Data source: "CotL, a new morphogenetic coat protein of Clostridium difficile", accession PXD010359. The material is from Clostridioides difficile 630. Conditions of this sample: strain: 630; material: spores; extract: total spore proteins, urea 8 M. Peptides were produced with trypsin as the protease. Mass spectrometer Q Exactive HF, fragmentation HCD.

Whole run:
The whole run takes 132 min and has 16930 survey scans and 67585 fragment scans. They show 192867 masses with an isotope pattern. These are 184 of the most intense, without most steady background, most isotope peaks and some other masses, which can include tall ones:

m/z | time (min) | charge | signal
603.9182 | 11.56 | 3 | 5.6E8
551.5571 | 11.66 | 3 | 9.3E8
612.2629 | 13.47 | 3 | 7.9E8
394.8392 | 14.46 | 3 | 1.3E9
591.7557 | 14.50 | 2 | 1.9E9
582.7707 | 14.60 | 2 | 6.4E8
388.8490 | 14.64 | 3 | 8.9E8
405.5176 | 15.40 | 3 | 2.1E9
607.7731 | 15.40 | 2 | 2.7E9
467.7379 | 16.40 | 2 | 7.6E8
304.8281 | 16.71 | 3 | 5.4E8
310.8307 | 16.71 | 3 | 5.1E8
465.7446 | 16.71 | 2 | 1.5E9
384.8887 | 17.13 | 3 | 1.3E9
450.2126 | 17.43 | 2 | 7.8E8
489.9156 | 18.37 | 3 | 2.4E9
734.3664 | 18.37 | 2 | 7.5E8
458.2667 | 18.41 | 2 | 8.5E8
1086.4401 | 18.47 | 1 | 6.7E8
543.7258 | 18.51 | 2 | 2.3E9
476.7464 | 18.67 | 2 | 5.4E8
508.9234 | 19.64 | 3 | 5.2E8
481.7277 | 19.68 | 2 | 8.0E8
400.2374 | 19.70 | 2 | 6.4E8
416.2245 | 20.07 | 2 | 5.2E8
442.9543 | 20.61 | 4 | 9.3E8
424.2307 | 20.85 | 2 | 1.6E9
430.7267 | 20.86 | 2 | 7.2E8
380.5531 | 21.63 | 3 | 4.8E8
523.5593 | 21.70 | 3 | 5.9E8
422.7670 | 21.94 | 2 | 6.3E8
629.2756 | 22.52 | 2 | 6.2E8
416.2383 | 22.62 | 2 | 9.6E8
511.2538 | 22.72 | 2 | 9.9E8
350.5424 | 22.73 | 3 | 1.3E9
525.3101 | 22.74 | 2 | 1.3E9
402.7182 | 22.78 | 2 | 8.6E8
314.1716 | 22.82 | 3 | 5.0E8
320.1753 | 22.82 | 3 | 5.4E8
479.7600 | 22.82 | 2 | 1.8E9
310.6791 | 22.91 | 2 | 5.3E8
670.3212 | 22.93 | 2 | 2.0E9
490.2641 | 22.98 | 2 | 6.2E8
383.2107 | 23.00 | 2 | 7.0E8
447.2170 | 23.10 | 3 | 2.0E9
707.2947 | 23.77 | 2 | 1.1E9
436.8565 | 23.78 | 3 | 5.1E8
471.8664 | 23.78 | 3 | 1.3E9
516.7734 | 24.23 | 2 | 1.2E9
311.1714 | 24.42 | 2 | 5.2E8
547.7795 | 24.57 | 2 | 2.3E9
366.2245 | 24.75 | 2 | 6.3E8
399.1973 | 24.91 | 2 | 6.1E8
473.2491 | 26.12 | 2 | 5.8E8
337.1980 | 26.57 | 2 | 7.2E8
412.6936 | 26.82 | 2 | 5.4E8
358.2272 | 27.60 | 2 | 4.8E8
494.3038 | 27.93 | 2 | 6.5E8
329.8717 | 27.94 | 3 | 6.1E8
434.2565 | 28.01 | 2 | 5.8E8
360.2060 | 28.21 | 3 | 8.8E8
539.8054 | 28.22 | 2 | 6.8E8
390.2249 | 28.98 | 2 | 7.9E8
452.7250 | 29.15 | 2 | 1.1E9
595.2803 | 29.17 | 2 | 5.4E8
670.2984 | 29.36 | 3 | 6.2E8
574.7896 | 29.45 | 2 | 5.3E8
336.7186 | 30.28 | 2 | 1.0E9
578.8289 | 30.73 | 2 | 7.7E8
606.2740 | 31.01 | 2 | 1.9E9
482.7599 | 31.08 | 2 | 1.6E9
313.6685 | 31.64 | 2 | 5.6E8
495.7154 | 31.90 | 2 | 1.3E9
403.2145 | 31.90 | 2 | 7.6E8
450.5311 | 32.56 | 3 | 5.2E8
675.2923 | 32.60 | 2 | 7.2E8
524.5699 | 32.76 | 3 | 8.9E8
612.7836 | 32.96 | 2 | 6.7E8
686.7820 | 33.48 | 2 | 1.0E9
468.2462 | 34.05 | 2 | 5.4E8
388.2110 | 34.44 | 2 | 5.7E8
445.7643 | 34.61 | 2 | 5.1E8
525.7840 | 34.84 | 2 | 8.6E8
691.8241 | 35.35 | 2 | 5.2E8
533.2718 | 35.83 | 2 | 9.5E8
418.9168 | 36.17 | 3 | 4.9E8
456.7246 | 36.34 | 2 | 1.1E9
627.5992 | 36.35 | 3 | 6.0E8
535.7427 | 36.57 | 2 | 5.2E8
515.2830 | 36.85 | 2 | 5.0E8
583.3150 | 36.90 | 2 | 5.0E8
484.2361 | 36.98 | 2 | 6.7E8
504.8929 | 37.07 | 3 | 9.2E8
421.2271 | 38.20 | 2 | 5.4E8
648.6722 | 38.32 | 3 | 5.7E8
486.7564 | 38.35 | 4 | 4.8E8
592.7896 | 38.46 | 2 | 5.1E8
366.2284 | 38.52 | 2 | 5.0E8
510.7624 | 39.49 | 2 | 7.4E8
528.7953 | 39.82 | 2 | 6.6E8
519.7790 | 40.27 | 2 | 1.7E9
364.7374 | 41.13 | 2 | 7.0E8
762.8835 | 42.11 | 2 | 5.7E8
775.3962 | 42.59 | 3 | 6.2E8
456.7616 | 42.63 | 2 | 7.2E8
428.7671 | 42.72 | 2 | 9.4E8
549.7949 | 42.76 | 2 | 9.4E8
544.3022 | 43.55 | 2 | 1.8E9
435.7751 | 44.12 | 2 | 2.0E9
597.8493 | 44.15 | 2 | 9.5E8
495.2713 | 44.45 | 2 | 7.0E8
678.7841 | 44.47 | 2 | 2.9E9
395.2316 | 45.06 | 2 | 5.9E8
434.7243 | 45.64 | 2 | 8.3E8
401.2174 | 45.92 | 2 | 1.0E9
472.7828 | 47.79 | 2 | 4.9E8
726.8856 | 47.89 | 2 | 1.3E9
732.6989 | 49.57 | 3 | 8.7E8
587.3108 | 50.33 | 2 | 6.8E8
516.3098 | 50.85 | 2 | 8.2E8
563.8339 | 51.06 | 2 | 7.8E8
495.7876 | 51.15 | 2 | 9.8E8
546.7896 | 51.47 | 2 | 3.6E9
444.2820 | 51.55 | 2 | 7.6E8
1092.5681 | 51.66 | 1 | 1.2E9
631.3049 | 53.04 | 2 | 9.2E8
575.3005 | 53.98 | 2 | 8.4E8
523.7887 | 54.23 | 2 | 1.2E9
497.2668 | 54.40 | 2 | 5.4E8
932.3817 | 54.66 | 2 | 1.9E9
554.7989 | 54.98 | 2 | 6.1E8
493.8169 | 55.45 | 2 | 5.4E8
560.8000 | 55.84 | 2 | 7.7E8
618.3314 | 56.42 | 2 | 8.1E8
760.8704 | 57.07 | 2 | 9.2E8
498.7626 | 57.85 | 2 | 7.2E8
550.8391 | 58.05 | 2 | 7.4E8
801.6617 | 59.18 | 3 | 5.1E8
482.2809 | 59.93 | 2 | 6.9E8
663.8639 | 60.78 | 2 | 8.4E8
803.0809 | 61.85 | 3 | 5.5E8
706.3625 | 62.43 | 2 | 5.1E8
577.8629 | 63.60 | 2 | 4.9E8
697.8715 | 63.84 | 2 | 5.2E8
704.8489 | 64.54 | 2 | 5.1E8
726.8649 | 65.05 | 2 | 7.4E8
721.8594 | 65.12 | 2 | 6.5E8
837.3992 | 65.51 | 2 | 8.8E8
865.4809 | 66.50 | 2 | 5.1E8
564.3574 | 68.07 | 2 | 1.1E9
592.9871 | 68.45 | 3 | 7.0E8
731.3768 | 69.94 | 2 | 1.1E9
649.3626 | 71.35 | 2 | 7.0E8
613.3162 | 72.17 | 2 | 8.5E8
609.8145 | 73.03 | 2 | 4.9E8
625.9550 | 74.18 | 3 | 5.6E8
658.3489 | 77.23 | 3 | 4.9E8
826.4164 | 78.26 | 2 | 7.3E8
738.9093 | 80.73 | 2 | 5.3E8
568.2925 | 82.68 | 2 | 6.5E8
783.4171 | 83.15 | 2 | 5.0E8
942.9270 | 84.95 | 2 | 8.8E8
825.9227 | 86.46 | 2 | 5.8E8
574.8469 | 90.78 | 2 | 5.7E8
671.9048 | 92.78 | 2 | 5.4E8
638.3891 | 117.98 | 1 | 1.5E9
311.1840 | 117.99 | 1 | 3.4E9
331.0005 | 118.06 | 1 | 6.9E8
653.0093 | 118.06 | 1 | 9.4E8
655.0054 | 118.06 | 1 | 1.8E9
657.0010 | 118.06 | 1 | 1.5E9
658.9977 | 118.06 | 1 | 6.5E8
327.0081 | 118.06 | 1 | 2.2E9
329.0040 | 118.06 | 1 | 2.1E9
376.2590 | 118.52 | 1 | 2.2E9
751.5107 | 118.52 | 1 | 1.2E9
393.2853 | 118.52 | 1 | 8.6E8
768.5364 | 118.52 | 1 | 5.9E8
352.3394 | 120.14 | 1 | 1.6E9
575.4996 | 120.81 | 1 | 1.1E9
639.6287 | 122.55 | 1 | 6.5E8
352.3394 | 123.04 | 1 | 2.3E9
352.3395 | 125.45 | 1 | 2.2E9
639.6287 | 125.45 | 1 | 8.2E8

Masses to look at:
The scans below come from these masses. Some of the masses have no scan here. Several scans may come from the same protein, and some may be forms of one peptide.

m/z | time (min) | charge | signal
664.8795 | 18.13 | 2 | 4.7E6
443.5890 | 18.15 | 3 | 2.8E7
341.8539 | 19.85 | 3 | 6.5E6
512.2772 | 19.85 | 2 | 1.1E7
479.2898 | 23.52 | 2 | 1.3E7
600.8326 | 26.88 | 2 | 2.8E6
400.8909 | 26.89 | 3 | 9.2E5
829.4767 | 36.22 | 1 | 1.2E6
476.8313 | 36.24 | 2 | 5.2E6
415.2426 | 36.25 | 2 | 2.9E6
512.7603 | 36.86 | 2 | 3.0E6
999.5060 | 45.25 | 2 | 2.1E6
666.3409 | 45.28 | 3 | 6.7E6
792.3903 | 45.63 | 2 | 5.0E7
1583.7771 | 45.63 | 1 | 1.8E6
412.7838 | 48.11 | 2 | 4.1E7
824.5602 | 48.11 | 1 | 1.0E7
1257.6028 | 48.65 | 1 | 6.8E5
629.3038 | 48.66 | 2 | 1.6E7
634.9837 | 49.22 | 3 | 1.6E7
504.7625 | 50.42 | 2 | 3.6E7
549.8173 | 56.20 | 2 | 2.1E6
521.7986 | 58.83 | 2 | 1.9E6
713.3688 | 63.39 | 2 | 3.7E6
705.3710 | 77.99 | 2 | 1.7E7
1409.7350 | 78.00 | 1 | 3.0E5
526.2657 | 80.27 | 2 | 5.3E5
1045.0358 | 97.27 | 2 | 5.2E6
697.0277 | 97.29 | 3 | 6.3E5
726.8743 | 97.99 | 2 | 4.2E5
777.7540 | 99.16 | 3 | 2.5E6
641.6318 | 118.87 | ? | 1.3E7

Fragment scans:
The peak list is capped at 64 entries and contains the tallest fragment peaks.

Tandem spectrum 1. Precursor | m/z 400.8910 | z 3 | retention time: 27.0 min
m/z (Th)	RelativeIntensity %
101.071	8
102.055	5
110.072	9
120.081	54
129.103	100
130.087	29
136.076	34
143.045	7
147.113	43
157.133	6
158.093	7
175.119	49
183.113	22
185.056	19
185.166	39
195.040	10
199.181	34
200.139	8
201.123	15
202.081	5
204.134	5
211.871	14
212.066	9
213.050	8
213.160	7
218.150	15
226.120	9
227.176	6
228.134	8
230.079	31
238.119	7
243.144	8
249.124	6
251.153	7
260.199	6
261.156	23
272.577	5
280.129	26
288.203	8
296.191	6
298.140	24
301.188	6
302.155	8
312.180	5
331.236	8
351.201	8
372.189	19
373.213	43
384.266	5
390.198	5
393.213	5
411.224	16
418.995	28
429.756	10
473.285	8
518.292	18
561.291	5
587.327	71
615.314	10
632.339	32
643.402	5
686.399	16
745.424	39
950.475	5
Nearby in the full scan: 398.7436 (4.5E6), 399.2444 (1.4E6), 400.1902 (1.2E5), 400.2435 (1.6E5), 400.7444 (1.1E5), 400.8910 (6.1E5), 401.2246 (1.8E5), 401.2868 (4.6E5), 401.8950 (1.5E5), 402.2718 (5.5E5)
Ions assigned: y(1) +K = 147.113, y(2) +N = 261.156, y(3) +E = 390.198, y(4) +K = 518.292, y(5) +N = 632.339, y(6) +L = 745.424, y(6)^2+ = 373.213, y(7)^2+ +I = 429.756, b(2) +DN = 230.079, y(1)-H2O = 129.103, y(1)-NH3 = 130.087, y(2)-H2O = 243.144, y(3)-H2O = 372.189, y(5)-NH3 = 615.314, b(2)-H2O = 212.066, b(2)-NH3 = 213.050, a(2) = 202.081, imm E = 102.055
Proposed peptide: DNIILNKENK (very strong, 99%)
Source protein: Multifunctional fusion protein (gcvTPA, Q186L1)

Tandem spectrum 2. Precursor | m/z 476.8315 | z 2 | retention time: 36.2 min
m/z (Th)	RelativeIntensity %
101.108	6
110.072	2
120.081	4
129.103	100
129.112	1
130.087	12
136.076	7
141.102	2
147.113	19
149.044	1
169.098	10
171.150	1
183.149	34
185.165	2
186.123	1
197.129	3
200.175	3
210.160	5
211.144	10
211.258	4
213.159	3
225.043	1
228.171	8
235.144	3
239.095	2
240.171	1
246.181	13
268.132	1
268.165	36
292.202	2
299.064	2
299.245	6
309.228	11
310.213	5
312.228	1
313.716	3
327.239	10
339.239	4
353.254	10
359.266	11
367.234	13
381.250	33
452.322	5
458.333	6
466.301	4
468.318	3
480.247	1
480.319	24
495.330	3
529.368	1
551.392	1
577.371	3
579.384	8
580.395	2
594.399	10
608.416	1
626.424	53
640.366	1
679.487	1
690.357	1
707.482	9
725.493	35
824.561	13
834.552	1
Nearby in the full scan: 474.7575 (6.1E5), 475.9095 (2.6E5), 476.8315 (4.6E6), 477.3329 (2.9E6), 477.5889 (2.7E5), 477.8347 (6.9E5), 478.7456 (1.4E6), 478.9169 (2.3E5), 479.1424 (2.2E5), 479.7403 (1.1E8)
Ions assigned: y(1) +K = 147.113, y(2) +V = 246.181, y(3) +I = 359.266, y(4) +V = 458.333, y(5) +A = 529.368, y(6) +P = 626.424, y(6)^2+ = 313.716, y(7) +V = 725.493, y(8) +V = 824.561, b(2) +KV = 228.171, b(3) +V = 327.239, b(5) +PA = 495.330, b(6) +V = 594.399, b(7) +I = 707.482, y(1)-H2O = 129.103, y(1)-NH3 = 130.087, b(2)-H2O = 210.160, b(2)-NH3 = 211.144, b(3)-H2O = 309.228, b(3)-NH3 = 310.213, b(6)-NH3 = 577.371, a(1) = 101.108, a(2) = 200.175, a(3) = 299.245, a(7) = 679.487, precursor-NH3^2+ = 468.318, internal PA-CO = 141.102, internal PA = 169.098, internal VI-CO = 185.165, internal VP = 197.129, internal VI = 213.159, internal VPA = 268.165, internal VIV = 312.228, internal VVPA = 367.234, internal PAVI = 381.250, internal PAVIV = 480.319
Proposed peptide: KVVPAVIVK (very strong, 99%)
Source protein: Multifunctional fusion protein (gcvTPA, Q186L1)

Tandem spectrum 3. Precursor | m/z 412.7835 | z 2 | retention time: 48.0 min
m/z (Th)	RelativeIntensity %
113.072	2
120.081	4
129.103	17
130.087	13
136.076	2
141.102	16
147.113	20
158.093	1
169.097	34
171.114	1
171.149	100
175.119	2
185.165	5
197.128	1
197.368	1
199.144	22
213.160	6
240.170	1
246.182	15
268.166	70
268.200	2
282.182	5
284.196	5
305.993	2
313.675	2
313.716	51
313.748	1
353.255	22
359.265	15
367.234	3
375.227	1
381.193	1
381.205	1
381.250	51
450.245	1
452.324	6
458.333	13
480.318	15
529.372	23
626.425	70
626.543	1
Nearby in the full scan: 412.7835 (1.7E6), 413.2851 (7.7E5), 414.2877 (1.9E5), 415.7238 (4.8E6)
Compared with scan 2, this peptide measures about 128.10 Da lighter. Recurring here: that scan's y(1), y(2), y(3), y(4), y(5), y(6) and y(6)^2+. Shifted by that mass: that scan's b(3) to 199.144 (b(2) here), b(5) to 367.234 (b(4) here).
Ions assigned: y(1) +K = 147.113, y(2) +V = 246.182, y(3) +I = 359.265, y(4) +V = 458.333, y(5) +A = 529.372, y(6) +P = 626.425, y(6)^2+ = 313.716, b(2) +VV = 199.144, b(4) +PA = 367.234, y(1)-H2O = 129.103, y(1)-NH3 = 130.087, a(2) = 171.149, a(3) = 268.200, internal PA-CO = 141.102, internal PA = 169.097, internal AV = 171.114, internal VI-CO = 185.165, internal VP = 197.128, internal VI = 213.160, internal VPA = 268.166, internal AVI = 284.196, internal PAVI = 381.250, internal PAVIV = 480.318
Proposed peptide: VVPAVIVK (very strong, 99%)
Source protein: Multifunctional fusion protein (gcvTPA, Q186L1)

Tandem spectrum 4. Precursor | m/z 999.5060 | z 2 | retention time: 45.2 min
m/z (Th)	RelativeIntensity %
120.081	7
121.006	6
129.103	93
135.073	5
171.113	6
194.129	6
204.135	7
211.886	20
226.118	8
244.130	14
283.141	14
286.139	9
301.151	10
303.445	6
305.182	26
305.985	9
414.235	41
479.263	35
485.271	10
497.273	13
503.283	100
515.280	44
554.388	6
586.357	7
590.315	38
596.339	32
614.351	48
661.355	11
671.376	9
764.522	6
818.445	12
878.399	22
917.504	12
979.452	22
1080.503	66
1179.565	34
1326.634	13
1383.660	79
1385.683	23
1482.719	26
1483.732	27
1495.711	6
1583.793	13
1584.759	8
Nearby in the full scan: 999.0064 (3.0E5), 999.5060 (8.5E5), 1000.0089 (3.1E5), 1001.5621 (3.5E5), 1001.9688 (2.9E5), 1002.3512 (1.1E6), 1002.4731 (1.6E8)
Ions assigned: y(2) +GK = 204.135, y(3) +T = 305.182, y(5) +PT = 503.283, y(6) +S = 590.315, y(7) +A = 661.355, y(9) +GC(+57.02) = 878.399, y(10) +T = 979.452, y(11) +T = 1080.503, y(12) +V = 1179.565, y(13) +F = 1326.634, y(14) +G = 1383.660, y(15) +V = 1482.719, b(2) +IG = 171.113, b(3) +D = 286.139, b(4) +K = 414.235, b(5) +T = 515.280, b(6) +V = 614.351, b(7) +G = 671.376, b(8) +F = 818.445, b(9) +V = 917.504, y(1)-H2O = 129.103, y(5)-H2O = 485.271, b(5)-H2O = 497.273, b(6)-H2O = 596.339, a(6) = 586.357, internal DK = 244.130, internal GDK = 301.151, imm F = 120.081, y(15) isotope = 1483.732
Proposed peptide: IGDKTVGFVTTGC(+57.02)ASPTTGK as its M+1 isotope (very strong, 99%)
Source protein: Multifunctional fusion protein (gcvTPA, Q186L1)

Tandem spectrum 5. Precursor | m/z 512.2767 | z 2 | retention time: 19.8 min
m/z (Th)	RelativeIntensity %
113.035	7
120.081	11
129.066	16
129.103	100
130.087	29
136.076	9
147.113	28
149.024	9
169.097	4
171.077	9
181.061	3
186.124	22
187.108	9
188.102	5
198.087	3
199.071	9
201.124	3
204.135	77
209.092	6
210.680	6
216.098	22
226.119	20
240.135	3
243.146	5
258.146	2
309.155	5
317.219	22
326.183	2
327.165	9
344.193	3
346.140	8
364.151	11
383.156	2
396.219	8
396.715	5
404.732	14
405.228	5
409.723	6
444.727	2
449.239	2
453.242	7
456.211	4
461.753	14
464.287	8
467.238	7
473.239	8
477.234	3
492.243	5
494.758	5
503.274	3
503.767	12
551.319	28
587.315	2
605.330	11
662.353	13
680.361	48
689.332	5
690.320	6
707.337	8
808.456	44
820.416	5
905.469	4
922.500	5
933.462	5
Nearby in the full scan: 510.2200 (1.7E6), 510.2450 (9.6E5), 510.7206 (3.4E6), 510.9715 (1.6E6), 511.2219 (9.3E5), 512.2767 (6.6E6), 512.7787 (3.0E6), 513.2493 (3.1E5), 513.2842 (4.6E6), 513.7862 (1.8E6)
Ions assigned: y(1) +K = 147.113, y(2) +G = 204.135, y(3) +I = 317.219, y(4) +F = 464.287, y(5) +S = 551.319, y(6) +E = 680.361, y(7) +K = 808.456, y(7)^2+ = 404.732, y(8) +N = 922.500, y(8)^2+ = 461.753, b(2) +TN = 216.098, b(3) +K = 344.193, b(4) +E = 473.239, b(6) +SF = 707.337, b(7) +I = 820.416, y(1)-H2O = 129.103, y(1)-NH3 = 130.087, y(2)-H2O = 186.124, y(2)-NH3 = 187.108, y(6)-H2O = 662.353, y(7)-NH3^2+ = 396.219, y(8)-NH3 = 905.469, y(8)-NH3^2+ = 453.242, b(2)-H2O = 198.087, b(2)-NH3 = 199.071, b(3)-H2O = 326.183, b(3)-NH3 = 327.165, b(4)-NH3 = 456.211, b(6)-H2O = 689.332, a(2) = 188.102, precursor-H2O^2+ = 503.274, precursor-NH3^2+ = 503.767, internal KE-H2O = 240.135, internal NK = 243.146, internal KE = 258.146, internal ESF-H2O = 346.140, internal ESF = 364.151, internal ESFI = 477.234, internal KESF = 492.243, imm F = 120.081
Proposed peptide: TNKESFIGK (very strong, 99%)
Source protein: Multifunctional fusion protein (gcvTPA, Q186L1)

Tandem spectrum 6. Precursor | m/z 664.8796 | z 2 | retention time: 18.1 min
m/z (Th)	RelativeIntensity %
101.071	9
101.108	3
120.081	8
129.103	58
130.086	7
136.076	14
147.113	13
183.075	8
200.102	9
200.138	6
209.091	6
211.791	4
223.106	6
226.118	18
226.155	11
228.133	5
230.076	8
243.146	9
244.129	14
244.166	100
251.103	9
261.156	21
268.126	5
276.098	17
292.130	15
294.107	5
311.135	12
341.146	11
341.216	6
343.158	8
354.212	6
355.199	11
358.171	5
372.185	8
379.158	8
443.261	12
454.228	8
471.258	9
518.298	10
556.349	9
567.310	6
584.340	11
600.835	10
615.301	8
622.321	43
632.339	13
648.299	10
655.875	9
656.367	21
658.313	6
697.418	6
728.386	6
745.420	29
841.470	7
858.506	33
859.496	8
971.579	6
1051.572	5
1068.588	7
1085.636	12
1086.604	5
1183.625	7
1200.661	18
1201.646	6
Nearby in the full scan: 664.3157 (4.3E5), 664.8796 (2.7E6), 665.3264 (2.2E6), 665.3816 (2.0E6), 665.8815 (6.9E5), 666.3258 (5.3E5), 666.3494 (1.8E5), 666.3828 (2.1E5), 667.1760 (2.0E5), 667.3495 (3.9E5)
Against scan 1, this peptide measures about 128.09 Da heavier. Shared peaks include scan 1's y(1), y(2), y(4), y(5) and y(6). Shifted by that mass: scan 1's b(2) to 358.171 (b(3) here).
Ions assigned: y(1) +K = 147.113, y(2) +N = 261.156, y(4) +KE = 518.298, y(5) +N = 632.339, y(6) +L = 745.420, y(7) +I = 858.506, y(8) +I = 971.579, y(9) +N = 1085.636, y(10) +D = 1200.661, y(10)^2+ = 600.835, b(2) +KD = 244.129, b(3) +N = 358.171, b(4) +I = 471.258, b(5) +I = 584.340, b(6) +L = 697.418, y(1)-H2O = 129.103, y(1)-NH3 = 130.086, y(2)-H2O = 243.146, y(3)-H2O = 372.185, y(5)-NH3 = 615.301, y(6)-NH3 = 728.386, y(7)-NH3 = 841.470, y(10)-NH3 = 1183.625, b(2)-H2O = 226.118, b(3)-NH3 = 341.146, b(4)-NH3 = 454.228, b(5)-NH3 = 567.310, b(9)-NH3 = 1051.572, a(1) = 101.108, a(4) = 443.261, a(5) = 556.349, precursor-H2O^2+ = 655.875, precursor-NH3^2+ = 656.367, internal NI-CO = 200.138, internal NI = 228.133, internal DN = 230.076, internal NII = 341.216
Proposed peptide: KDNIILNKENK (very strong, 99%)
Source protein: Multifunctional fusion protein (gcvTPA, Q186L1)

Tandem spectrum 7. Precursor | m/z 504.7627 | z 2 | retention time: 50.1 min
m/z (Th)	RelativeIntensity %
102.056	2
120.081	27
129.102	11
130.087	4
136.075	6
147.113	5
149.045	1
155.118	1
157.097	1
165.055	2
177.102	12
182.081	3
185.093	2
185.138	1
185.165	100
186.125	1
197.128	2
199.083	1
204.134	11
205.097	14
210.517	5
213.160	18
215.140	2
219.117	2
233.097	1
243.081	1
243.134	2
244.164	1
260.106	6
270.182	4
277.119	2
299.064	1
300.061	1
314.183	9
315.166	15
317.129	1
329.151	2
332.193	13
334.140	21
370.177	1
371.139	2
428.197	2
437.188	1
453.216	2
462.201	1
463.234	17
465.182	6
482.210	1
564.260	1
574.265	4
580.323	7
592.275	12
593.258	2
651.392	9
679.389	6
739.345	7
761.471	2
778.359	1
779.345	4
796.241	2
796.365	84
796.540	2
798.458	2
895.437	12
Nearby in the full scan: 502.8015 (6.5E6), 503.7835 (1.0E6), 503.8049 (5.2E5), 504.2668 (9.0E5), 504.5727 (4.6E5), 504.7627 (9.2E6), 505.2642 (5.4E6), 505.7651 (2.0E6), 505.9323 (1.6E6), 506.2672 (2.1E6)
Ions assigned: y(1) +K = 147.113, y(2) +G = 204.134, y(3) +Q = 332.193, y(4) +M = 463.234, y(5) +E = 592.275, y(6) +F = 739.345, y(6)^2+ = 370.177, y(7) +G = 796.365, y(8) +V = 895.437, b(2) +LV = 213.160, b(3) +G = 270.182, y(1)-H2O = 129.102, y(1)-NH3 = 130.087, y(2)-H2O = 186.125, y(3)-H2O = 314.183, y(3)-NH3 = 315.166, y(5)-H2O = 574.265, y(7)-H2O = 778.359, y(7)-NH3 = 779.345, a(2) = 185.165, internal VG = 157.097, internal GF-CO = 177.102, internal GF = 205.097, internal MQ = 260.106, internal FE = 277.119, internal MQG = 317.129, internal GFE = 334.140, internal GFEM = 465.182, imm E = 102.056, imm F = 120.081
Proposed peptide: LVGFEMQGK (very strong, 99%)
Source protein: Multifunctional fusion protein (gcvTPA, Q186L1)

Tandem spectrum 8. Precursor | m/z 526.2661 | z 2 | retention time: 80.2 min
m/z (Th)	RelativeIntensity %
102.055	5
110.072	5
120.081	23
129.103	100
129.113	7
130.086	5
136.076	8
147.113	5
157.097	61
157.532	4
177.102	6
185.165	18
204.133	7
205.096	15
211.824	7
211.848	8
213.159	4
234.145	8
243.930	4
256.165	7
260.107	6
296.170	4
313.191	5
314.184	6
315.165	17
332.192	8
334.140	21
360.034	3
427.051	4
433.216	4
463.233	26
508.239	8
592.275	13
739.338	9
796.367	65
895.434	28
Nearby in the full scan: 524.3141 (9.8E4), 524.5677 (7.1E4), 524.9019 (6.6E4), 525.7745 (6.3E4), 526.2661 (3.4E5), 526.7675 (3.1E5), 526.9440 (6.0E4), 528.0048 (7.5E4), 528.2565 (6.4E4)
Compared with scan 7, the neutral mass is about 43.01 Da heavier. Recurring here: that scan's y(1), y(2), y(3), y(4), y(5), y(6), y(7) and y(8). Moved by the same mass: scan 7's b(2) to 256.165, b(3) to 313.191.
Ions assigned: y(1) +K = 147.113, y(2) +G = 204.133, y(3) +Q = 332.192, y(4) +M = 463.233, y(5) +E = 592.275, y(6) +F = 739.338, y(7) +G = 796.367, y(8) +V = 895.434, b(1) +(+43.01)-L = 157.097, b(2) +V = 256.165, b(3) +G = 313.191, y(1)-NH3 = 130.086, y(3)-H2O = 314.184, y(3)-NH3 = 315.165, a(1) = 129.103, internal GF-CO = 177.102, internal GF = 205.096, internal MQ = 260.107, internal GFE = 334.140, imm E = 102.055, imm F = 120.081
Proposed peptide: (+43.01)-LVGFEMQGK (strong, 90%)
Source protein: Multifunctional fusion protein (gcvTPA, Q186L1)

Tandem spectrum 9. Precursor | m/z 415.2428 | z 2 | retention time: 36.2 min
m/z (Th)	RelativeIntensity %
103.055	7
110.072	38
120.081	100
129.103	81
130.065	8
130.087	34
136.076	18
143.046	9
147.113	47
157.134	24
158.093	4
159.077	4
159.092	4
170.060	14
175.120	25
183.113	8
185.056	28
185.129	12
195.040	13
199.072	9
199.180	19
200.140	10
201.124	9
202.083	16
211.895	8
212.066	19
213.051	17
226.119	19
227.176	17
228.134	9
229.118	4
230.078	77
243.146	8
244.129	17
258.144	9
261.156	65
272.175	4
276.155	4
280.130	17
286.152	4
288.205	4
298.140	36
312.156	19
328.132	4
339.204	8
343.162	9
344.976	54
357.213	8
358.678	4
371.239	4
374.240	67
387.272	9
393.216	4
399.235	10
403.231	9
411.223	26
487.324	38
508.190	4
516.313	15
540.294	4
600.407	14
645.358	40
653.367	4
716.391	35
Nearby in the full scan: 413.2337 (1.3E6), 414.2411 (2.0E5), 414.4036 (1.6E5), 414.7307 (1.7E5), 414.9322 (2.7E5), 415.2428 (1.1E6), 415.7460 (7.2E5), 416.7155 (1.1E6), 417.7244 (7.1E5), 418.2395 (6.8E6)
Relative to scan 1, this peptide measures about 371.18 Da lighter. The peaks in common include scan 1's b(2), y(1) and y(2). Moved by the same mass: scan 1's y(6) to 374.240 (y(3) here).
Ions assigned: y(1) +K = 147.113, y(2) +N = 261.156, y(3) +L = 374.240, y(4) +I = 487.324, y(5) +I = 600.407, b(2) +DN = 230.078, b(3) +I = 343.162, y(1)-H2O = 129.103, y(1)-NH3 = 130.087, y(2)-H2O = 243.146, y(2)-NH3 = 244.129, y(3)-NH3 = 357.213, b(2)-H2O = 212.066, b(2)-NH3 = 213.051, a(2) = 202.083
Proposed peptide: DNIILNK (strong, 90%); alternatively DNLILNK (very weak, 10%)
Source protein: Multifunctional fusion protein (gcvTPA, Q186L1)

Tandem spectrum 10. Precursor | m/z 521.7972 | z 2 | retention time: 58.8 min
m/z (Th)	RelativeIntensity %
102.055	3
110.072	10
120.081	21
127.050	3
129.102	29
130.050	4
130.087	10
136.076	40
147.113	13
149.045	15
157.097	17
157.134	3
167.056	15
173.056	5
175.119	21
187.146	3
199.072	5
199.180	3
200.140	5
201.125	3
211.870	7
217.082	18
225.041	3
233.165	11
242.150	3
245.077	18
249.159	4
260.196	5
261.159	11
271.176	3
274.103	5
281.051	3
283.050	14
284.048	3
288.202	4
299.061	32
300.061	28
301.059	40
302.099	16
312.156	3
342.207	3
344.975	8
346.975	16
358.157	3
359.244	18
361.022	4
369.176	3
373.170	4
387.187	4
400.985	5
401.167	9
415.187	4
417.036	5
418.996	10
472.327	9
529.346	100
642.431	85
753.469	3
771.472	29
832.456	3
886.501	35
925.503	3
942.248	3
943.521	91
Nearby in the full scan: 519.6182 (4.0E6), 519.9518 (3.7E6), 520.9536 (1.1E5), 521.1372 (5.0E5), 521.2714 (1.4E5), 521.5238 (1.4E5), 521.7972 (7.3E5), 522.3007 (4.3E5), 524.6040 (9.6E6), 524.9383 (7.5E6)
Ions assigned: y(1) +R = 175.119, y(2) +I = 288.202, y(3) +A = 359.244, y(4) +I = 472.327, y(5) +G = 529.346, y(6) +I = 642.431, y(7) +E = 771.472, y(8) +N(+0.98) = 886.501, y(9) +G = 943.521, b(2) +VG = 157.097, b(4) +N(+0.98)E = 401.167, y(2)-NH3 = 271.176, y(7)-H2O = 753.469, y(9)-H2O = 925.503, a(2) = 129.102, a(4) = 373.170, internal GN(+0.98) = 173.056, internal N(+0.98)E-CO = 217.082, internal GIA = 242.150, internal N(+0.98)E = 245.077, internal GN(+0.98)E = 302.099, imm E = 102.055
Proposed peptide: VGN(+0.98)EIGIAIR (very strong, 99%)
Source protein: Multifunctional fusion protein (gcvTPA, Q186L1)

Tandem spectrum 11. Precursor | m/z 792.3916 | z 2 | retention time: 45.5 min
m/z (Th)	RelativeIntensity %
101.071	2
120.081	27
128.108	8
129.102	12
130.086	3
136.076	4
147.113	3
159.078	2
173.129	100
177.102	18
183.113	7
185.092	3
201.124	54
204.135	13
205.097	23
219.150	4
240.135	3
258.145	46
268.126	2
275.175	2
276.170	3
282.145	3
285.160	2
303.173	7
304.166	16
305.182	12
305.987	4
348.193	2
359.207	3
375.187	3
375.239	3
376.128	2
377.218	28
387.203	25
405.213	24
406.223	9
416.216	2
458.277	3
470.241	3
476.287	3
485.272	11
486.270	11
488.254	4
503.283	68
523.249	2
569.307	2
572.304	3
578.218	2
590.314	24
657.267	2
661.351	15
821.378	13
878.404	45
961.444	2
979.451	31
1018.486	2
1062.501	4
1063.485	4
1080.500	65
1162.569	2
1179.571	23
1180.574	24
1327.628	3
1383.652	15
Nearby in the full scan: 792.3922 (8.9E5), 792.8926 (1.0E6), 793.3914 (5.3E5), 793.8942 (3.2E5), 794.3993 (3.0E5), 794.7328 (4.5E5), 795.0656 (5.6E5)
Ions assigned: y(1) +K = 147.113, y(2) +G = 204.135, y(3) +T = 305.182, y(5) +PT = 503.283, y(6) +S = 590.314, y(7) +A = 661.351, y(8) +C(+57.02) = 821.378, y(9) +G = 878.404, y(10) +T = 979.451, y(11) +T = 1080.500, y(12) +V = 1179.571, y(14) +GF = 1383.652, b(2) +TV = 201.124, b(3) +G = 258.145, b(4) +F = 405.213, y(1)-H2O = 129.102, y(1)-NH3 = 130.086, y(5)-H2O = 485.272, y(6)-H2O = 572.304, y(10)-H2O = 961.444, b(2)-H2O = 183.113, b(3)-H2O = 240.135, b(4)-H2O = 387.203, b(5)-H2O = 486.270, b(11)-H2O = 1063.485, a(2) = 173.129, a(4) = 377.218, internal TG = 159.078, internal GF-CO = 177.102, internal SP = 185.092, internal GF = 205.097, internal VGF = 304.166, internal FVT = 348.193, internal GC(+57.02)AS = 376.128, imm F = 120.081, y(12) isotope = 1180.574
Proposed peptide: TVGFVTTGC(+57.02)ASPTTGK (very strong, 99%)
Source protein: Multifunctional fusion protein (gcvTPA, Q186L1)

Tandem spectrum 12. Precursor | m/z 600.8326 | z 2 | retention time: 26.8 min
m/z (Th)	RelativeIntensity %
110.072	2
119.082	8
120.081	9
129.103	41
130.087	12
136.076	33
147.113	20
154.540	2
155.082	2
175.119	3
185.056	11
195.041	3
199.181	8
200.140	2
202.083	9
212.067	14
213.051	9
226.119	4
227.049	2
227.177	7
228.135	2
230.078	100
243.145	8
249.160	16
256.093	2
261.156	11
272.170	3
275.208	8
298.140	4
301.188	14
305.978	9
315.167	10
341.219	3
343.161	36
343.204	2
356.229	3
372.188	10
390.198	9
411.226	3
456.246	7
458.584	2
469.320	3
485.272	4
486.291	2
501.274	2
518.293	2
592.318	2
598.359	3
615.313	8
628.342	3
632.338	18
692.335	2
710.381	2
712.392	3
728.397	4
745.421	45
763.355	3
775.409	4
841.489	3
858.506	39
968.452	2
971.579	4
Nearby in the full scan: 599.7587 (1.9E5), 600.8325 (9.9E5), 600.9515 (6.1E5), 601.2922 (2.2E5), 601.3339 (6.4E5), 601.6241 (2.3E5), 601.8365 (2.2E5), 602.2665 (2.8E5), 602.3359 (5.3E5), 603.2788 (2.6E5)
The same neutral mass as scan 1, in a different charge state and at about the same time. Shared peaks include scan 1's b(2), y(1), y(2), y(3), y(4), y(5) and y(6).
Ions assigned: y(1) +K = 147.113, y(2) +N = 261.156, y(3) +E = 390.198, y(4) +K = 518.293, y(5) +N = 632.338, y(6) +L = 745.421, y(7) +I = 858.506, b(2) +DN = 230.078, b(3) +I = 343.161, b(4) +I = 456.246, y(1)-H2O = 129.103, y(1)-NH3 = 130.087, y(2)-H2O = 243.145, y(3)-H2O = 372.188, y(5)-NH3 = 615.313, y(6)-NH3 = 728.397, b(2)-H2O = 212.067, b(2)-NH3 = 213.051, a(2) = 202.083, a(3) = 315.167, precursor-NH3^2+ = 592.318, internal II-CO = 199.181, internal NI-CO = 200.140, internal II = 227.177, internal NI = 228.135, internal NII = 341.219, internal LNK = 356.229, internal LNKE = 485.272
Proposed peptide: DNIILNKENK (very strong, 99%)
Source protein: Multifunctional fusion protein (gcvTPA, Q186L1)

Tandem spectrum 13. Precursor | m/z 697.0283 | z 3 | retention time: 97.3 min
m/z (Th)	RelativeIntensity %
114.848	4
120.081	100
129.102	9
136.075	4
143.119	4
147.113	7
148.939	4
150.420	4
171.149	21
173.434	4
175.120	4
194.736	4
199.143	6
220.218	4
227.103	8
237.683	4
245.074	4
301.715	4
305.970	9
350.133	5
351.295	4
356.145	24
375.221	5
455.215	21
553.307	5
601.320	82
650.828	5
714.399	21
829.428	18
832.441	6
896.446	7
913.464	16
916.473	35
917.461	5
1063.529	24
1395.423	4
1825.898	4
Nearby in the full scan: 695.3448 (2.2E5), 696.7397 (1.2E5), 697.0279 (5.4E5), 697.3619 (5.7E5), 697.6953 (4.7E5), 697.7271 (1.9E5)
Ions assigned: y(1) +K = 147.113, y(3) +EV = 375.221, y(5) +PE = 601.320, y(6) +I = 714.399, y(7) +D = 829.428, y(8) +S = 916.473, y(9) +F = 1063.529, y(16)^2+ = 917.461, b(2) +VV = 199.143, b(9) = 913.464, y(1)-H2O = 129.102, b(6)-NH3 = 553.307, b(9)-NH3 = 896.446, b(17)-H2O = 1825.898, a(2) = 171.149, internal PE = 227.103, internal DE = 245.074, internal FSD = 350.133, internal PEE = 356.145, internal DIPE = 455.215, imm F = 120.081
Proposed peptide: VVGLNSVDELFSDIPEEVK (very strong, 99%)
Source protein: Multifunctional fusion protein (gcvTPA, Q186L1)

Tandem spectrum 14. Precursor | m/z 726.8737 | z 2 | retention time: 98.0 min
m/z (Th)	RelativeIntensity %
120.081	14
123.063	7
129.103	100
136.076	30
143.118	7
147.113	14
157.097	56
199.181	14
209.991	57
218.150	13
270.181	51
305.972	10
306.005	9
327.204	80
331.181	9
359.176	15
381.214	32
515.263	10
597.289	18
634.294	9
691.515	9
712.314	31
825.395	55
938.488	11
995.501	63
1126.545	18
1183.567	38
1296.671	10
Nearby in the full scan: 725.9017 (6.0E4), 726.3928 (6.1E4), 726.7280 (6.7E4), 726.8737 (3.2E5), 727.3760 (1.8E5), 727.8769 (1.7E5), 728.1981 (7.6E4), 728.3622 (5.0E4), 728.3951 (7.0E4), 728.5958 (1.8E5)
Ions assigned: y(1) +K = 147.113, y(2) +A = 218.150, y(3) +Y = 381.214, y(5) +SE = 597.289, y(6) +D = 712.314, y(7) +I = 825.395, y(8) +I = 938.488, y(9) +G = 995.501, y(10) +M = 1126.545, y(11) +G = 1183.567, b(1) +(+43.01)-I = 157.097, b(2) +L = 270.181, b(3) +G = 327.204, b(5) +MG = 515.263, a(1) = 129.103, internal LGMG = 359.176, imm Y = 136.076
Proposed peptide: (+43.01)-ILGMGIIDSEYAK (strong, 90%)
Source protein: Multifunctional fusion protein (gcvTPA, Q186L1)

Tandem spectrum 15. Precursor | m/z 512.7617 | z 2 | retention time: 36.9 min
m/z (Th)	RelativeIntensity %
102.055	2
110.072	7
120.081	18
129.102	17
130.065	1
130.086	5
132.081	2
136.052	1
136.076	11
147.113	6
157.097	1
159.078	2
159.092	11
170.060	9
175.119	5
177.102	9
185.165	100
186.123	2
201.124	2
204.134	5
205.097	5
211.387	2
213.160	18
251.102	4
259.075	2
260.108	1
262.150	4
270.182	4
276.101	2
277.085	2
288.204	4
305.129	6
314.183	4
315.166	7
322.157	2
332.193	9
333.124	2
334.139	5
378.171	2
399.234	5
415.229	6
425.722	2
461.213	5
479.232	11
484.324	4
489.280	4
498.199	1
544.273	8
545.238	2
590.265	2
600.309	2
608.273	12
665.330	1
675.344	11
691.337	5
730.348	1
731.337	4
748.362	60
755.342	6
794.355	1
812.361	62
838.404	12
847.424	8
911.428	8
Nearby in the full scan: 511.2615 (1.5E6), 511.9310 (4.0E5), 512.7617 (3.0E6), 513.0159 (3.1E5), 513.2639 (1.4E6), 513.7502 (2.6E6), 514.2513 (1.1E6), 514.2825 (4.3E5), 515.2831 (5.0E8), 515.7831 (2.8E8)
Compared with scan 7, this peptide measures about 16.00 Da heavier. Shared peaks include scan 7's b(2), b(3), y(1), y(2) and y(3). Shifted by that mass, divided by the ion's charge: that scan's y(4) to 479.232, y(5) to 608.273, y(6) to 755.342, y(6)^2+ to 378.171, y(7) to 812.361.
Ions assigned: y(1) +K = 147.113, y(2) +G = 204.134, y(3) +Q = 332.193, y(4) +M(+15.99) = 479.232, y(5) +E = 608.273, y(6) +F = 755.342, y(6)^2+ = 378.171, y(7) +G = 812.361, y(8) +V = 911.428, b(2) +LV = 213.160, b(3) +G = 270.182, y(1)-H2O = 129.102, y(1)-NH3 = 130.086, y(2)-H2O = 186.123, y(3)-H2O = 314.183, y(3)-NH3 = 315.166, y(4)-CH4SO = 415.229, y(5)-CH4SO = 544.273, y(5)-H2O = 590.265, y(7)-CH4SO = 748.362, y(7)-H2O = 794.355, b(4)-H2O = 399.234, a(2) = 185.165, internal VG = 157.097, internal GF-CO = 177.102, internal GF = 205.097, internal EM(+15.99)-H2O = 259.075, internal M(+15.99)Q = 276.101, internal EM(+15.99) = 277.085, internal M(+15.99)QG = 333.124, internal GFE = 334.139, imm E = 102.055, imm F = 120.081
Proposed peptide: LVGFEM(+15.99)QGK (very strong, 99%)
Source protein: Multifunctional fusion protein (gcvTPA, Q186L1)

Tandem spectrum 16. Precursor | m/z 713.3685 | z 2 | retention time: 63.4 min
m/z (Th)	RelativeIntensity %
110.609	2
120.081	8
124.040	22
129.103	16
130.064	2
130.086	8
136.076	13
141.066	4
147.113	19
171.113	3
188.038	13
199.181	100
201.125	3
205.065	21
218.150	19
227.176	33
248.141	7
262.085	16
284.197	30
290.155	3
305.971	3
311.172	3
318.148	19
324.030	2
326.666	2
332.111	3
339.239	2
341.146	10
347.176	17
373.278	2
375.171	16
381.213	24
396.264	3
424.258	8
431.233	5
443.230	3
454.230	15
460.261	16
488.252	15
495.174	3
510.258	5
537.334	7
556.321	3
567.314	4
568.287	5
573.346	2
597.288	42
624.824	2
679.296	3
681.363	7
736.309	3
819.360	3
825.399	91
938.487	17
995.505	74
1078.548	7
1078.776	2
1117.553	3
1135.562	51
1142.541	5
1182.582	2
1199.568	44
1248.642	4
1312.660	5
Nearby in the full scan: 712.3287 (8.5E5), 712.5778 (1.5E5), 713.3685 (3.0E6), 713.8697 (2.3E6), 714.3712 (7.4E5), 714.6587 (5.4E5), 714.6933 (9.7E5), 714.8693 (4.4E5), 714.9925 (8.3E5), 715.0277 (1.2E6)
Relative to scan 14, the neutral mass is about 27.01 Da lighter. Shared peaks include that scan's y(1), y(2), y(3), y(5), y(7), y(8) and y(9). Shifted by that mass: that scan's b(5) to 488.252.
Ions assigned: y(1) +K = 147.113, y(2) +A = 218.150, y(3) +Y = 381.213, y(4) +E = 510.258, y(5) +S = 597.288, y(7) +ID = 825.399, y(8) +I = 938.487, y(9) +G = 995.505, y(10) +M(+15.99) = 1142.541, y(11) +G = 1199.568, b(2) +IL = 227.176, b(3) +G = 284.197, b(4) +M(+15.99) = 431.233, b(5) +G = 488.252, y(1)-H2O = 129.103, y(1)-NH3 = 130.086, y(2)-NH3 = 201.125, y(10)-CH4SO = 1078.548, y(11)-CH4SO = 1135.562, y(12)-CH4SO = 1248.642, b(5)-CH4SO = 424.258, a(2) = 199.181, a(5) = 460.261, internal LG = 171.113, internal GM(+15.99) = 205.065, internal GM(+15.99)G = 262.085, internal LGM(+15.99) = 318.148, internal DSE = 332.111, internal LGM(+15.99)G = 375.171, internal DSEY = 495.174, imm Y = 136.076
Proposed peptide: ILGM(+15.99)GIIDSEYAK (very strong, 99%)
Source protein: Multifunctional fusion protein (gcvTPA, Q186L1)

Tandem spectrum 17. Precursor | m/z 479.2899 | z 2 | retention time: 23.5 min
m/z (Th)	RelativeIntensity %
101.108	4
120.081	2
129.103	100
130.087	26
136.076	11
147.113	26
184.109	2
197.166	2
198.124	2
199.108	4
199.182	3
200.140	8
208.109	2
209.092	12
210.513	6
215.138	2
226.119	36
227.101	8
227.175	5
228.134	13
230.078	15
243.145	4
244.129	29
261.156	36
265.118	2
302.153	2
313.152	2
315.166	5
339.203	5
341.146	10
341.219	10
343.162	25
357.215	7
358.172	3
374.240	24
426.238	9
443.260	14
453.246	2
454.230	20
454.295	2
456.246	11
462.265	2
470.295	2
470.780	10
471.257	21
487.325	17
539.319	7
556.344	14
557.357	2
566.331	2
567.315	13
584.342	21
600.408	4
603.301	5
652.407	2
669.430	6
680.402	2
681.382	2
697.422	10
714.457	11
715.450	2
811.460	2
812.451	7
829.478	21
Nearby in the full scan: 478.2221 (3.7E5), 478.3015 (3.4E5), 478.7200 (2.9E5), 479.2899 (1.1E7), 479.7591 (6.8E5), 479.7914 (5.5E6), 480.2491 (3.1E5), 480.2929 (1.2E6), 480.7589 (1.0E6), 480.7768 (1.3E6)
Relative to scan 9, the neutral mass is about 128.09 Da heavier. Recurring here: that scan's y(1), y(2), y(3), y(4) and y(5). Shifted by that mass: scan 9's b(2) to 358.172 (b(3) here), b(3) to 471.257 (b(4) here).
Ions assigned: y(1) +K = 147.113, y(2) +N = 261.156, y(3) +L = 374.240, y(4) +I = 487.325, y(5) +I = 600.408, y(6) +N = 714.457, y(7) +D = 829.478, b(2) +KD = 244.129, b(3) +N = 358.172, b(4) +I = 471.257, b(5) +I = 584.342, b(6) +L = 697.422, b(7) +N = 811.460, y(1)-H2O = 129.103, y(1)-NH3 = 130.087, y(2)-H2O = 243.145, y(3)-NH3 = 357.215, y(4)-NH3 = 470.295, y(7)-NH3 = 812.451, b(2)-H2O = 226.119, b(2)-NH3 = 227.101, b(3)-NH3 = 341.146, b(4)-H2O = 453.246, b(4)-NH3 = 454.230, b(5)-H2O = 566.331, b(5)-NH3 = 567.315, b(6)-NH3 = 680.402, a(1) = 101.108, a(4) = 443.260, a(5) = 556.344, a(6) = 669.430, precursor-NH3^2+ = 470.780, internal II-CO = 199.182, internal NI-CO = 200.140, internal II = 227.175, internal NI = 228.134, internal DN = 230.078, internal NII = 341.219, internal DNI = 343.162, internal DNII = 456.246
Proposed peptide: KDNIILNK (strong, 90%); alternatively KDNLILNK (very weak, 10%)
Source protein: Multifunctional fusion protein (gcvTPA, Q186L1)

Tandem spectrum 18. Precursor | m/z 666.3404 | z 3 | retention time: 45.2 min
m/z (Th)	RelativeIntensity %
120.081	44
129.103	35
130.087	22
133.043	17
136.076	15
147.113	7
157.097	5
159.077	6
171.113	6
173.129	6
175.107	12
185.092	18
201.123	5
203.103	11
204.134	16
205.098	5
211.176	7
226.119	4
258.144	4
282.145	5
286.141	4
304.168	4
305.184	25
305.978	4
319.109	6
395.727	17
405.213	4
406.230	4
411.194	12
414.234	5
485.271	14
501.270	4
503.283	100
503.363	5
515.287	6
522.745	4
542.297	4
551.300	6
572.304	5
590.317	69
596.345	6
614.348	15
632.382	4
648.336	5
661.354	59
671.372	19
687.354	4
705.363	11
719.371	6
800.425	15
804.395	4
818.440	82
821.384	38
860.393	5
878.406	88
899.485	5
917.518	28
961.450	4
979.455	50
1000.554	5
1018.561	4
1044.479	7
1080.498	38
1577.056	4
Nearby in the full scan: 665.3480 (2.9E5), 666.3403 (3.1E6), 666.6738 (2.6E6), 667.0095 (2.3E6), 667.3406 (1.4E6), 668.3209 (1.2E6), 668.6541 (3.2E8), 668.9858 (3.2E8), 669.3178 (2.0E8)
Against scan 11, the neutral mass is about 413.23 Da heavier. The peaks in common include that scan's y(3), y(5), y(6), y(7), y(8), y(9), y(10) and y(11). Shifted by that mass: that scan's b(2) to 614.348 (b(6) here), b(3) to 671.372 (b(7) here), b(4) to 818.440 (b(8) here).
Ions assigned: y(1) +K = 147.113, y(2) +G = 204.134, y(3) +T = 305.184, y(4) +T = 406.230, y(5) +P = 503.283, y(6) +S = 590.317, y(7) +A = 661.354, y(8) +C(+57.02) = 821.384, y(8)^2+ = 411.194, y(9) +G = 878.406, y(10) +T = 979.455, y(11) +T = 1080.498, b(2) +IG = 171.113, b(3) +D = 286.141, b(4) +K = 414.234, b(5) +T = 515.287, b(5)^2+ = 258.144, b(6) +V = 614.348, b(7) +G = 671.372, b(8) +F = 818.440, b(9) +V = 917.518, b(10) +T = 1018.561, y(1)-H2O = 129.103, y(1)-NH3 = 130.087, y(5)-H2O = 485.271, y(6)-H2O = 572.304, y(9)-H2O = 860.393, y(10)-H2O = 961.450, b(6)-H2O = 596.345, b(8)-H2O = 800.425, b(9)-H2O = 899.485, b(10)-H2O = 1000.554, b(10)-NH3^2+ = 501.270, b(11)-H2O^2+ = 551.300, internal VG = 157.097, internal TG = 159.077, internal TV-CO = 173.129, internal TT-CO = 175.107, internal SP = 185.092, internal TV = 201.123, internal TT = 203.103, internal GF = 205.098, internal VGF = 304.168, internal TGC(+57.02) = 319.109, internal TVGF = 405.213, imm F = 120.081, imm C(cam) = 133.043
Proposed peptide: IGDKTVGFVTTGC(+57.02)ASPTTGK (very strong, 99%)
Source protein: Multifunctional fusion protein (gcvTPA, Q186L1)

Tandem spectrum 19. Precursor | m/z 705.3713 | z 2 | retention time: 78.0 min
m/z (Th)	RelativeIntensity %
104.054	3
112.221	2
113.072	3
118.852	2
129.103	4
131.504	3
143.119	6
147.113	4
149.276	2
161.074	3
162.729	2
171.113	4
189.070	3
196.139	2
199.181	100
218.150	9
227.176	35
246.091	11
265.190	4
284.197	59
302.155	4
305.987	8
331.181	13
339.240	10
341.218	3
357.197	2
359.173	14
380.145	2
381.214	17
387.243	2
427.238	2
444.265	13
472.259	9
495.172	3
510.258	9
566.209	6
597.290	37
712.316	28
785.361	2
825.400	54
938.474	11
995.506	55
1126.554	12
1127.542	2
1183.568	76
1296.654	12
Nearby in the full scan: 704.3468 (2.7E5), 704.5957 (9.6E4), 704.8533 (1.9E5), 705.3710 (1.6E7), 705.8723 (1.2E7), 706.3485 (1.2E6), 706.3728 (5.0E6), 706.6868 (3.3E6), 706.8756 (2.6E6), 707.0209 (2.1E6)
Against scan 16, the neutral mass is about 15.99 Da lighter. Shared peaks include that scan's b(3), y(1), y(2), y(3), y(4), y(5), y(7) and y(9). Shifted by that mass: scan 16's b(5) to 472.259, y(10) to 1126.554, y(11) to 1183.568.
Ions assigned: y(1) +K = 147.113, y(2) +A = 218.150, y(3) +Y = 381.214, y(4) +E = 510.258, y(5) +S = 597.290, y(6) +D = 712.316, y(7) +I = 825.400, y(9) +GI = 995.506, y(10) +M = 1126.554, y(11) +G = 1183.568, y(12) +L = 1296.654, b(2) +IL = 227.176, b(3) +G = 284.197, b(5) +MG = 472.259, y(1)-H2O = 129.103, a(2) = 199.181, a(5) = 444.265, internal LG-CO = 143.119, internal GM-CO = 161.074, internal LG = 171.113, internal GM = 189.070, internal GMG = 246.091, internal LGM = 302.155, internal LGMG = 359.173, internal SEY = 380.145, internal DSEY = 495.172, imm M = 104.054
Proposed peptide: ILGMGIIDSEYAK (very strong, 99%)
Source protein: Multifunctional fusion protein (gcvTPA, Q186L1)

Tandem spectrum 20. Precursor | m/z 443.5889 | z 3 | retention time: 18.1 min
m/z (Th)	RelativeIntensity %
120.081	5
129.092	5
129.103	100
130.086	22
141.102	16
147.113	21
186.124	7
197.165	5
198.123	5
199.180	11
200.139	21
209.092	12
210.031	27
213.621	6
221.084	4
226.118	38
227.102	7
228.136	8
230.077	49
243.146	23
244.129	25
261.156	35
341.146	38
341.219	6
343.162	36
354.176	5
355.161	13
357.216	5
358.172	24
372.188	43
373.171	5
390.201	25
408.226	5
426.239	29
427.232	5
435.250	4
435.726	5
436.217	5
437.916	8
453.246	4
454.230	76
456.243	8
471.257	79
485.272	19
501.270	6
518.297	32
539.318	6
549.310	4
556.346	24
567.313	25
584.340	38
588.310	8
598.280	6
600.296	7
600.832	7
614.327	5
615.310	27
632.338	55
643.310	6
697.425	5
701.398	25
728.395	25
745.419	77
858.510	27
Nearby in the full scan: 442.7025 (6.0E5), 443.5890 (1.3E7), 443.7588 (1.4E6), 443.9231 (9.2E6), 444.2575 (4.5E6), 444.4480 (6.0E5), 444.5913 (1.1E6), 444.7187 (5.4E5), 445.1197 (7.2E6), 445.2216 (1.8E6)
Same neutral mass as scan 6, at another charge and at about the same time. Shared peaks include that scan's b(6), y(1), y(2), y(4), y(5), y(6), y(7) and y(10)^2+.
Ions assigned: y(1) +K = 147.113, y(2) +N = 261.156, y(3) +E = 390.201, y(4) +K = 518.297, y(5) +N = 632.338, y(6) +L = 745.419, y(7) +I = 858.510, y(10)^2+ +DNI = 600.832, b(2) +KD = 244.129, b(3) +N = 358.172, b(4) +I = 471.257, b(5) +I = 584.340, b(6) +L = 697.425, y(1)-H2O = 129.103, y(1)-NH3 = 130.086, y(2)-H2O = 243.146, y(3)-H2O = 372.188, y(3)-NH3 = 373.171, y(4)-NH3 = 501.270, y(5)-H2O = 614.327, y(5)-NH3 = 615.310, y(6)-NH3 = 728.395, b(2)-H2O = 226.118, b(2)-NH3 = 227.102, b(3)-NH3 = 341.146, b(4)-H2O = 453.246, b(4)-NH3 = 454.230, b(5)-NH3 = 567.313, a(5) = 556.346, precursor-NH3^3+ = 437.916, internal NI-CO = 200.139, internal NI = 228.136, internal DN = 230.077, internal NII = 341.219, internal DNI = 343.162, internal DNII = 456.243, internal LNKE = 485.272
Proposed peptide: KDNIILNKENK (very strong, 99%)
Source protein: Multifunctional fusion protein (gcvTPA, Q186L1)

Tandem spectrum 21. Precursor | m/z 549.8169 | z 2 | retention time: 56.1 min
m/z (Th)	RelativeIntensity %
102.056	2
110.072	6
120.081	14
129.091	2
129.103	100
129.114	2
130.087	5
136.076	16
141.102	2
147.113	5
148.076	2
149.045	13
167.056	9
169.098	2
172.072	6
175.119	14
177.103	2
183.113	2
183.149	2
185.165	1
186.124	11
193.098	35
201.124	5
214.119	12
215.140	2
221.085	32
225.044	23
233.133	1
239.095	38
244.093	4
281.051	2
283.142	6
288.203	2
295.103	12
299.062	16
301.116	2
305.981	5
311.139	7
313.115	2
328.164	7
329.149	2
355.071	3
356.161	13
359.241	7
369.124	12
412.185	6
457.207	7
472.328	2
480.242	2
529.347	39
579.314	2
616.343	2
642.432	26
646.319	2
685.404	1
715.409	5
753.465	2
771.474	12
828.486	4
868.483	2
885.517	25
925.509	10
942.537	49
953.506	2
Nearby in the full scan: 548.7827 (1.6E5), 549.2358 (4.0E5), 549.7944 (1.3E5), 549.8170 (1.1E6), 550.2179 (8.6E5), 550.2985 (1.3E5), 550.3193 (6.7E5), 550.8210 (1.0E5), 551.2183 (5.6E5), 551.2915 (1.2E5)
Relative to scan 10, this peptide measures about 56.04 Da heavier. Shared peaks include scan 10's y(1), y(2), y(3), y(4), y(5), y(6) and y(7). Moved by the same mass: scan 10's b(4) to 457.207, y(8) to 942.537 (y(9) here).
Ions assigned: y(1) +R = 175.119, y(2) +I = 288.203, y(3) +A = 359.241, y(4) +I = 472.328, y(5) +G = 529.347, y(6) +I = 642.432, y(7) +E = 771.474, y(8) +N = 885.517, y(9) +G = 942.537, b(2) +(+57.02)-VG = 214.119, b(3) +N = 328.164, b(4) +E = 457.207, y(7)-H2O = 753.465, y(8)-NH3 = 868.483, y(9)-NH3 = 925.509, b(3)-NH3 = 311.139, a(1) = 129.103, a(2) = 186.124, internal GN = 172.072, internal NE = 244.093, internal GNE = 301.116, imm E = 102.056, imm R = 129.114
Proposed peptide: (+57.02)-VGNEIGIAIR (moderate, 80%); alternatively none of these (very weak, 20%)
Source protein: Multifunctional fusion protein (gcvTPA, Q186L1), if the peptide is right

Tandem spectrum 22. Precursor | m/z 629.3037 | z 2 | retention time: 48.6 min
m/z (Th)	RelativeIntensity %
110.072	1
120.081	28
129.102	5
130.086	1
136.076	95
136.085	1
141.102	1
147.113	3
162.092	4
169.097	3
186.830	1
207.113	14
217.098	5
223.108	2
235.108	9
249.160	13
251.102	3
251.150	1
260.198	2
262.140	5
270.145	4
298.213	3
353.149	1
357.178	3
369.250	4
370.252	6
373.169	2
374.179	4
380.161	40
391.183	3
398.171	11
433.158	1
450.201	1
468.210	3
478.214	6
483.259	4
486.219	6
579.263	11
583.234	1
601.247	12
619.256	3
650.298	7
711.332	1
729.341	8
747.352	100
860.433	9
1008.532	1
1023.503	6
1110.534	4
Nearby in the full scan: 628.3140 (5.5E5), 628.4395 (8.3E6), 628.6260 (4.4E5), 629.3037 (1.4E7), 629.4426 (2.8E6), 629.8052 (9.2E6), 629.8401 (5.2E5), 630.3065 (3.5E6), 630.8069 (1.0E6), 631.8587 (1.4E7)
Ions assigned: y(1) +K = 147.113, y(2) +D = 262.140, y(3) +E = 391.183, y(4) +S = 478.214, y(5) +T = 579.263, y(6) +A = 650.298, y(7) +P = 747.352, y(7)^2+ = 374.179, y(8) +I = 860.433, y(9) +Y = 1023.503, y(10) +S = 1110.534, b(2) +FS = 235.108, b(3) +Y = 398.171, y(1)-H2O = 129.102, y(1)-NH3 = 130.086, y(3)-H2O = 373.169, y(7)-H2O = 729.341, b(2)-H2O = 217.098, b(3)-H2O = 380.161, a(2) = 207.113, internal PA-CO = 141.102, internal PA = 169.097, internal SY-CO = 223.108, internal SY = 251.102, internal PAT = 270.145, internal PATS = 357.178, internal TSED = 433.158, internal PATSE = 486.219, internal PATSED = 601.247, imm F = 120.081, imm Y = 136.076
Proposed peptide: FSYIPATSEDK (very strong, 99%)
Source protein: Multifunctional fusion protein (gcvTPA, Q186L1)

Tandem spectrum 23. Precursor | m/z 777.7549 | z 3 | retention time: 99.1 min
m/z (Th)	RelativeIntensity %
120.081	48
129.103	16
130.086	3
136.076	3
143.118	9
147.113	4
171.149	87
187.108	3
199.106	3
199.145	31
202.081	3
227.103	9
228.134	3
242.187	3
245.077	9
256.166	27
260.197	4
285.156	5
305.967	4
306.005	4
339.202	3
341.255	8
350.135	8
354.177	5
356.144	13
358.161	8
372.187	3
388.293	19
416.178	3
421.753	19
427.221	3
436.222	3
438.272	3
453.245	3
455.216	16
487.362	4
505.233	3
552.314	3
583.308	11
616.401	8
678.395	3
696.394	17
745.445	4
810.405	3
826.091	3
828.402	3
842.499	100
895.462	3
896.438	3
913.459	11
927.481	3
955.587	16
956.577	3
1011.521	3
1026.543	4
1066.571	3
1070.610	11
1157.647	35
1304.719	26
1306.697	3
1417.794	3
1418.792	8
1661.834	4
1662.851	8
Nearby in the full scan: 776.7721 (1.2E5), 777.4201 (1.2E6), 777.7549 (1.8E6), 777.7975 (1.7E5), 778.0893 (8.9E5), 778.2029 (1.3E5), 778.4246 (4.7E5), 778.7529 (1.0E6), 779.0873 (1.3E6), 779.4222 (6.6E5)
Ions assigned: y(1) +K = 147.113, y(2) +L = 260.197, y(3) +K = 388.293, y(4) +V = 487.362, y(5) +E = 616.401, y(6) +E = 745.445, y(7) +P = 842.499, y(7)^2+ = 421.753, y(8) +I = 955.587, y(9) +D = 1070.610, y(10) +S = 1157.647, y(11) +F = 1304.719, y(12) +L = 1417.794, y(19)^2+ = 1066.571, b(2) +VV = 199.145, b(3) +G = 256.166, b(9) = 913.459, b(10) +L = 1026.543, y(1)-H2O = 129.103, y(1)-NH3 = 130.086, y(2)-H2O = 242.187, b(6)-H2O = 552.314, b(9)-H2O = 895.462, b(9)-NH3 = 896.438, a(2) = 171.149, internal SV = 187.108, internal PE-CO = 199.106, internal NS = 202.081, internal PE = 227.103, internal LN = 228.134, internal DE = 245.077, internal GLN = 285.156, internal VKL = 341.255, internal FSD = 350.135, internal PEE = 356.144, internal DEL = 358.161, internal GLNS = 372.187, internal NSVD = 416.178, internal DIPE = 455.216, internal DELF = 505.233, internal PEEVK = 583.308, internal PEEVKL = 696.394, imm F = 120.081, y(12) isotope = 1418.792
Proposed peptide: VVGLNSVDELFSDIPEEVKLK as its M+1 isotope (very strong, 99%)
Source protein: Multifunctional fusion protein (gcvTPA, Q186L1)

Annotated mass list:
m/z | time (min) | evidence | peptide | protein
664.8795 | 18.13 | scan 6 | KDNIILNKENK | gcvTPA
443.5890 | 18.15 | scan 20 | KDNIILNKENK | gcvTPA
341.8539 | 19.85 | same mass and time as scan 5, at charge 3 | TNKESFIGK | gcvTPA
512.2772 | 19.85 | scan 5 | TNKESFIGK | gcvTPA
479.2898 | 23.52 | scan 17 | KDNIILNK | gcvTPA
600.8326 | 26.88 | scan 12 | DNIILNKENK | gcvTPA
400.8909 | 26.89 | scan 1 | DNIILNKENK | gcvTPA
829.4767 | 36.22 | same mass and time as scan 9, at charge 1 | DNIILNK | gcvTPA
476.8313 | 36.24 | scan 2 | KVVPAVIVK | gcvTPA
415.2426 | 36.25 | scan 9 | DNIILNK | gcvTPA
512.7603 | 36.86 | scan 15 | LVGFEM(+15.99)QGK | gcvTPA
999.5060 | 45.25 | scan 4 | IGDKTVGFVTTGC(+57.02)ASPTTGK as its M+1 isotope | gcvTPA
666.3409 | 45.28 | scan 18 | IGDKTVGFVTTGC(+57.02)ASPTTGK | gcvTPA
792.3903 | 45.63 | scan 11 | TVGFVTTGC(+57.02)ASPTTGK | gcvTPA
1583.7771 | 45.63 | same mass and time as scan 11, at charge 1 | TVGFVTTGC(+57.02)ASPTTGK | gcvTPA
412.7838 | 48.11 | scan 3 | VVPAVIVK | gcvTPA
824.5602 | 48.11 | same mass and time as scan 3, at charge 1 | VVPAVIVK | gcvTPA
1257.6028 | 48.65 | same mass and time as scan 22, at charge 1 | FSYIPATSEDK | gcvTPA
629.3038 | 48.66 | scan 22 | FSYIPATSEDK | gcvTPA
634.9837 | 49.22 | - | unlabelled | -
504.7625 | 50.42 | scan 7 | LVGFEMQGK | gcvTPA
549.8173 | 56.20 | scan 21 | (+57.02)-VGNEIGIAIR (uncertain) | gcvTPA, if the peptide is right
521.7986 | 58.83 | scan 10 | VGN(+0.98)EIGIAIR | gcvTPA
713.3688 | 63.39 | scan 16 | ILGM(+15.99)GIIDSEYAK | gcvTPA
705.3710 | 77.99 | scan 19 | ILGMGIIDSEYAK | gcvTPA
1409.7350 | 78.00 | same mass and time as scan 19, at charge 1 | ILGMGIIDSEYAK | gcvTPA
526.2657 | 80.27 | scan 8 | (+43.01)-LVGFEMQGK | gcvTPA
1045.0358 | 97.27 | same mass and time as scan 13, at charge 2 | VVGLNSVDELFSDIPEEVK | gcvTPA
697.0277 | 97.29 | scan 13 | VVGLNSVDELFSDIPEEVK | gcvTPA
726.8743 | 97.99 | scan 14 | (+43.01)-ILGMGIIDSEYAK | gcvTPA
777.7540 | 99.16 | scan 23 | VVGLNSVDELFSDIPEEVKLK as its M+1 isotope | gcvTPA
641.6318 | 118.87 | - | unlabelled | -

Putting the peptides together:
- Scans 1, 2, 3, 4, 5, 6, 7, 8, 9, 10, 11, 12, 13, 14, 15, 16, 17, 18, 19, 20, 22 and 23: 15 peptides of Multifunctional fusion protein (gcvTPA, Q186L1). These scans cover residues 263-271, 286-294, 305-347, 349-357, 367-388 and 394-414 of its 824 residues. Scan 21 may belong here too.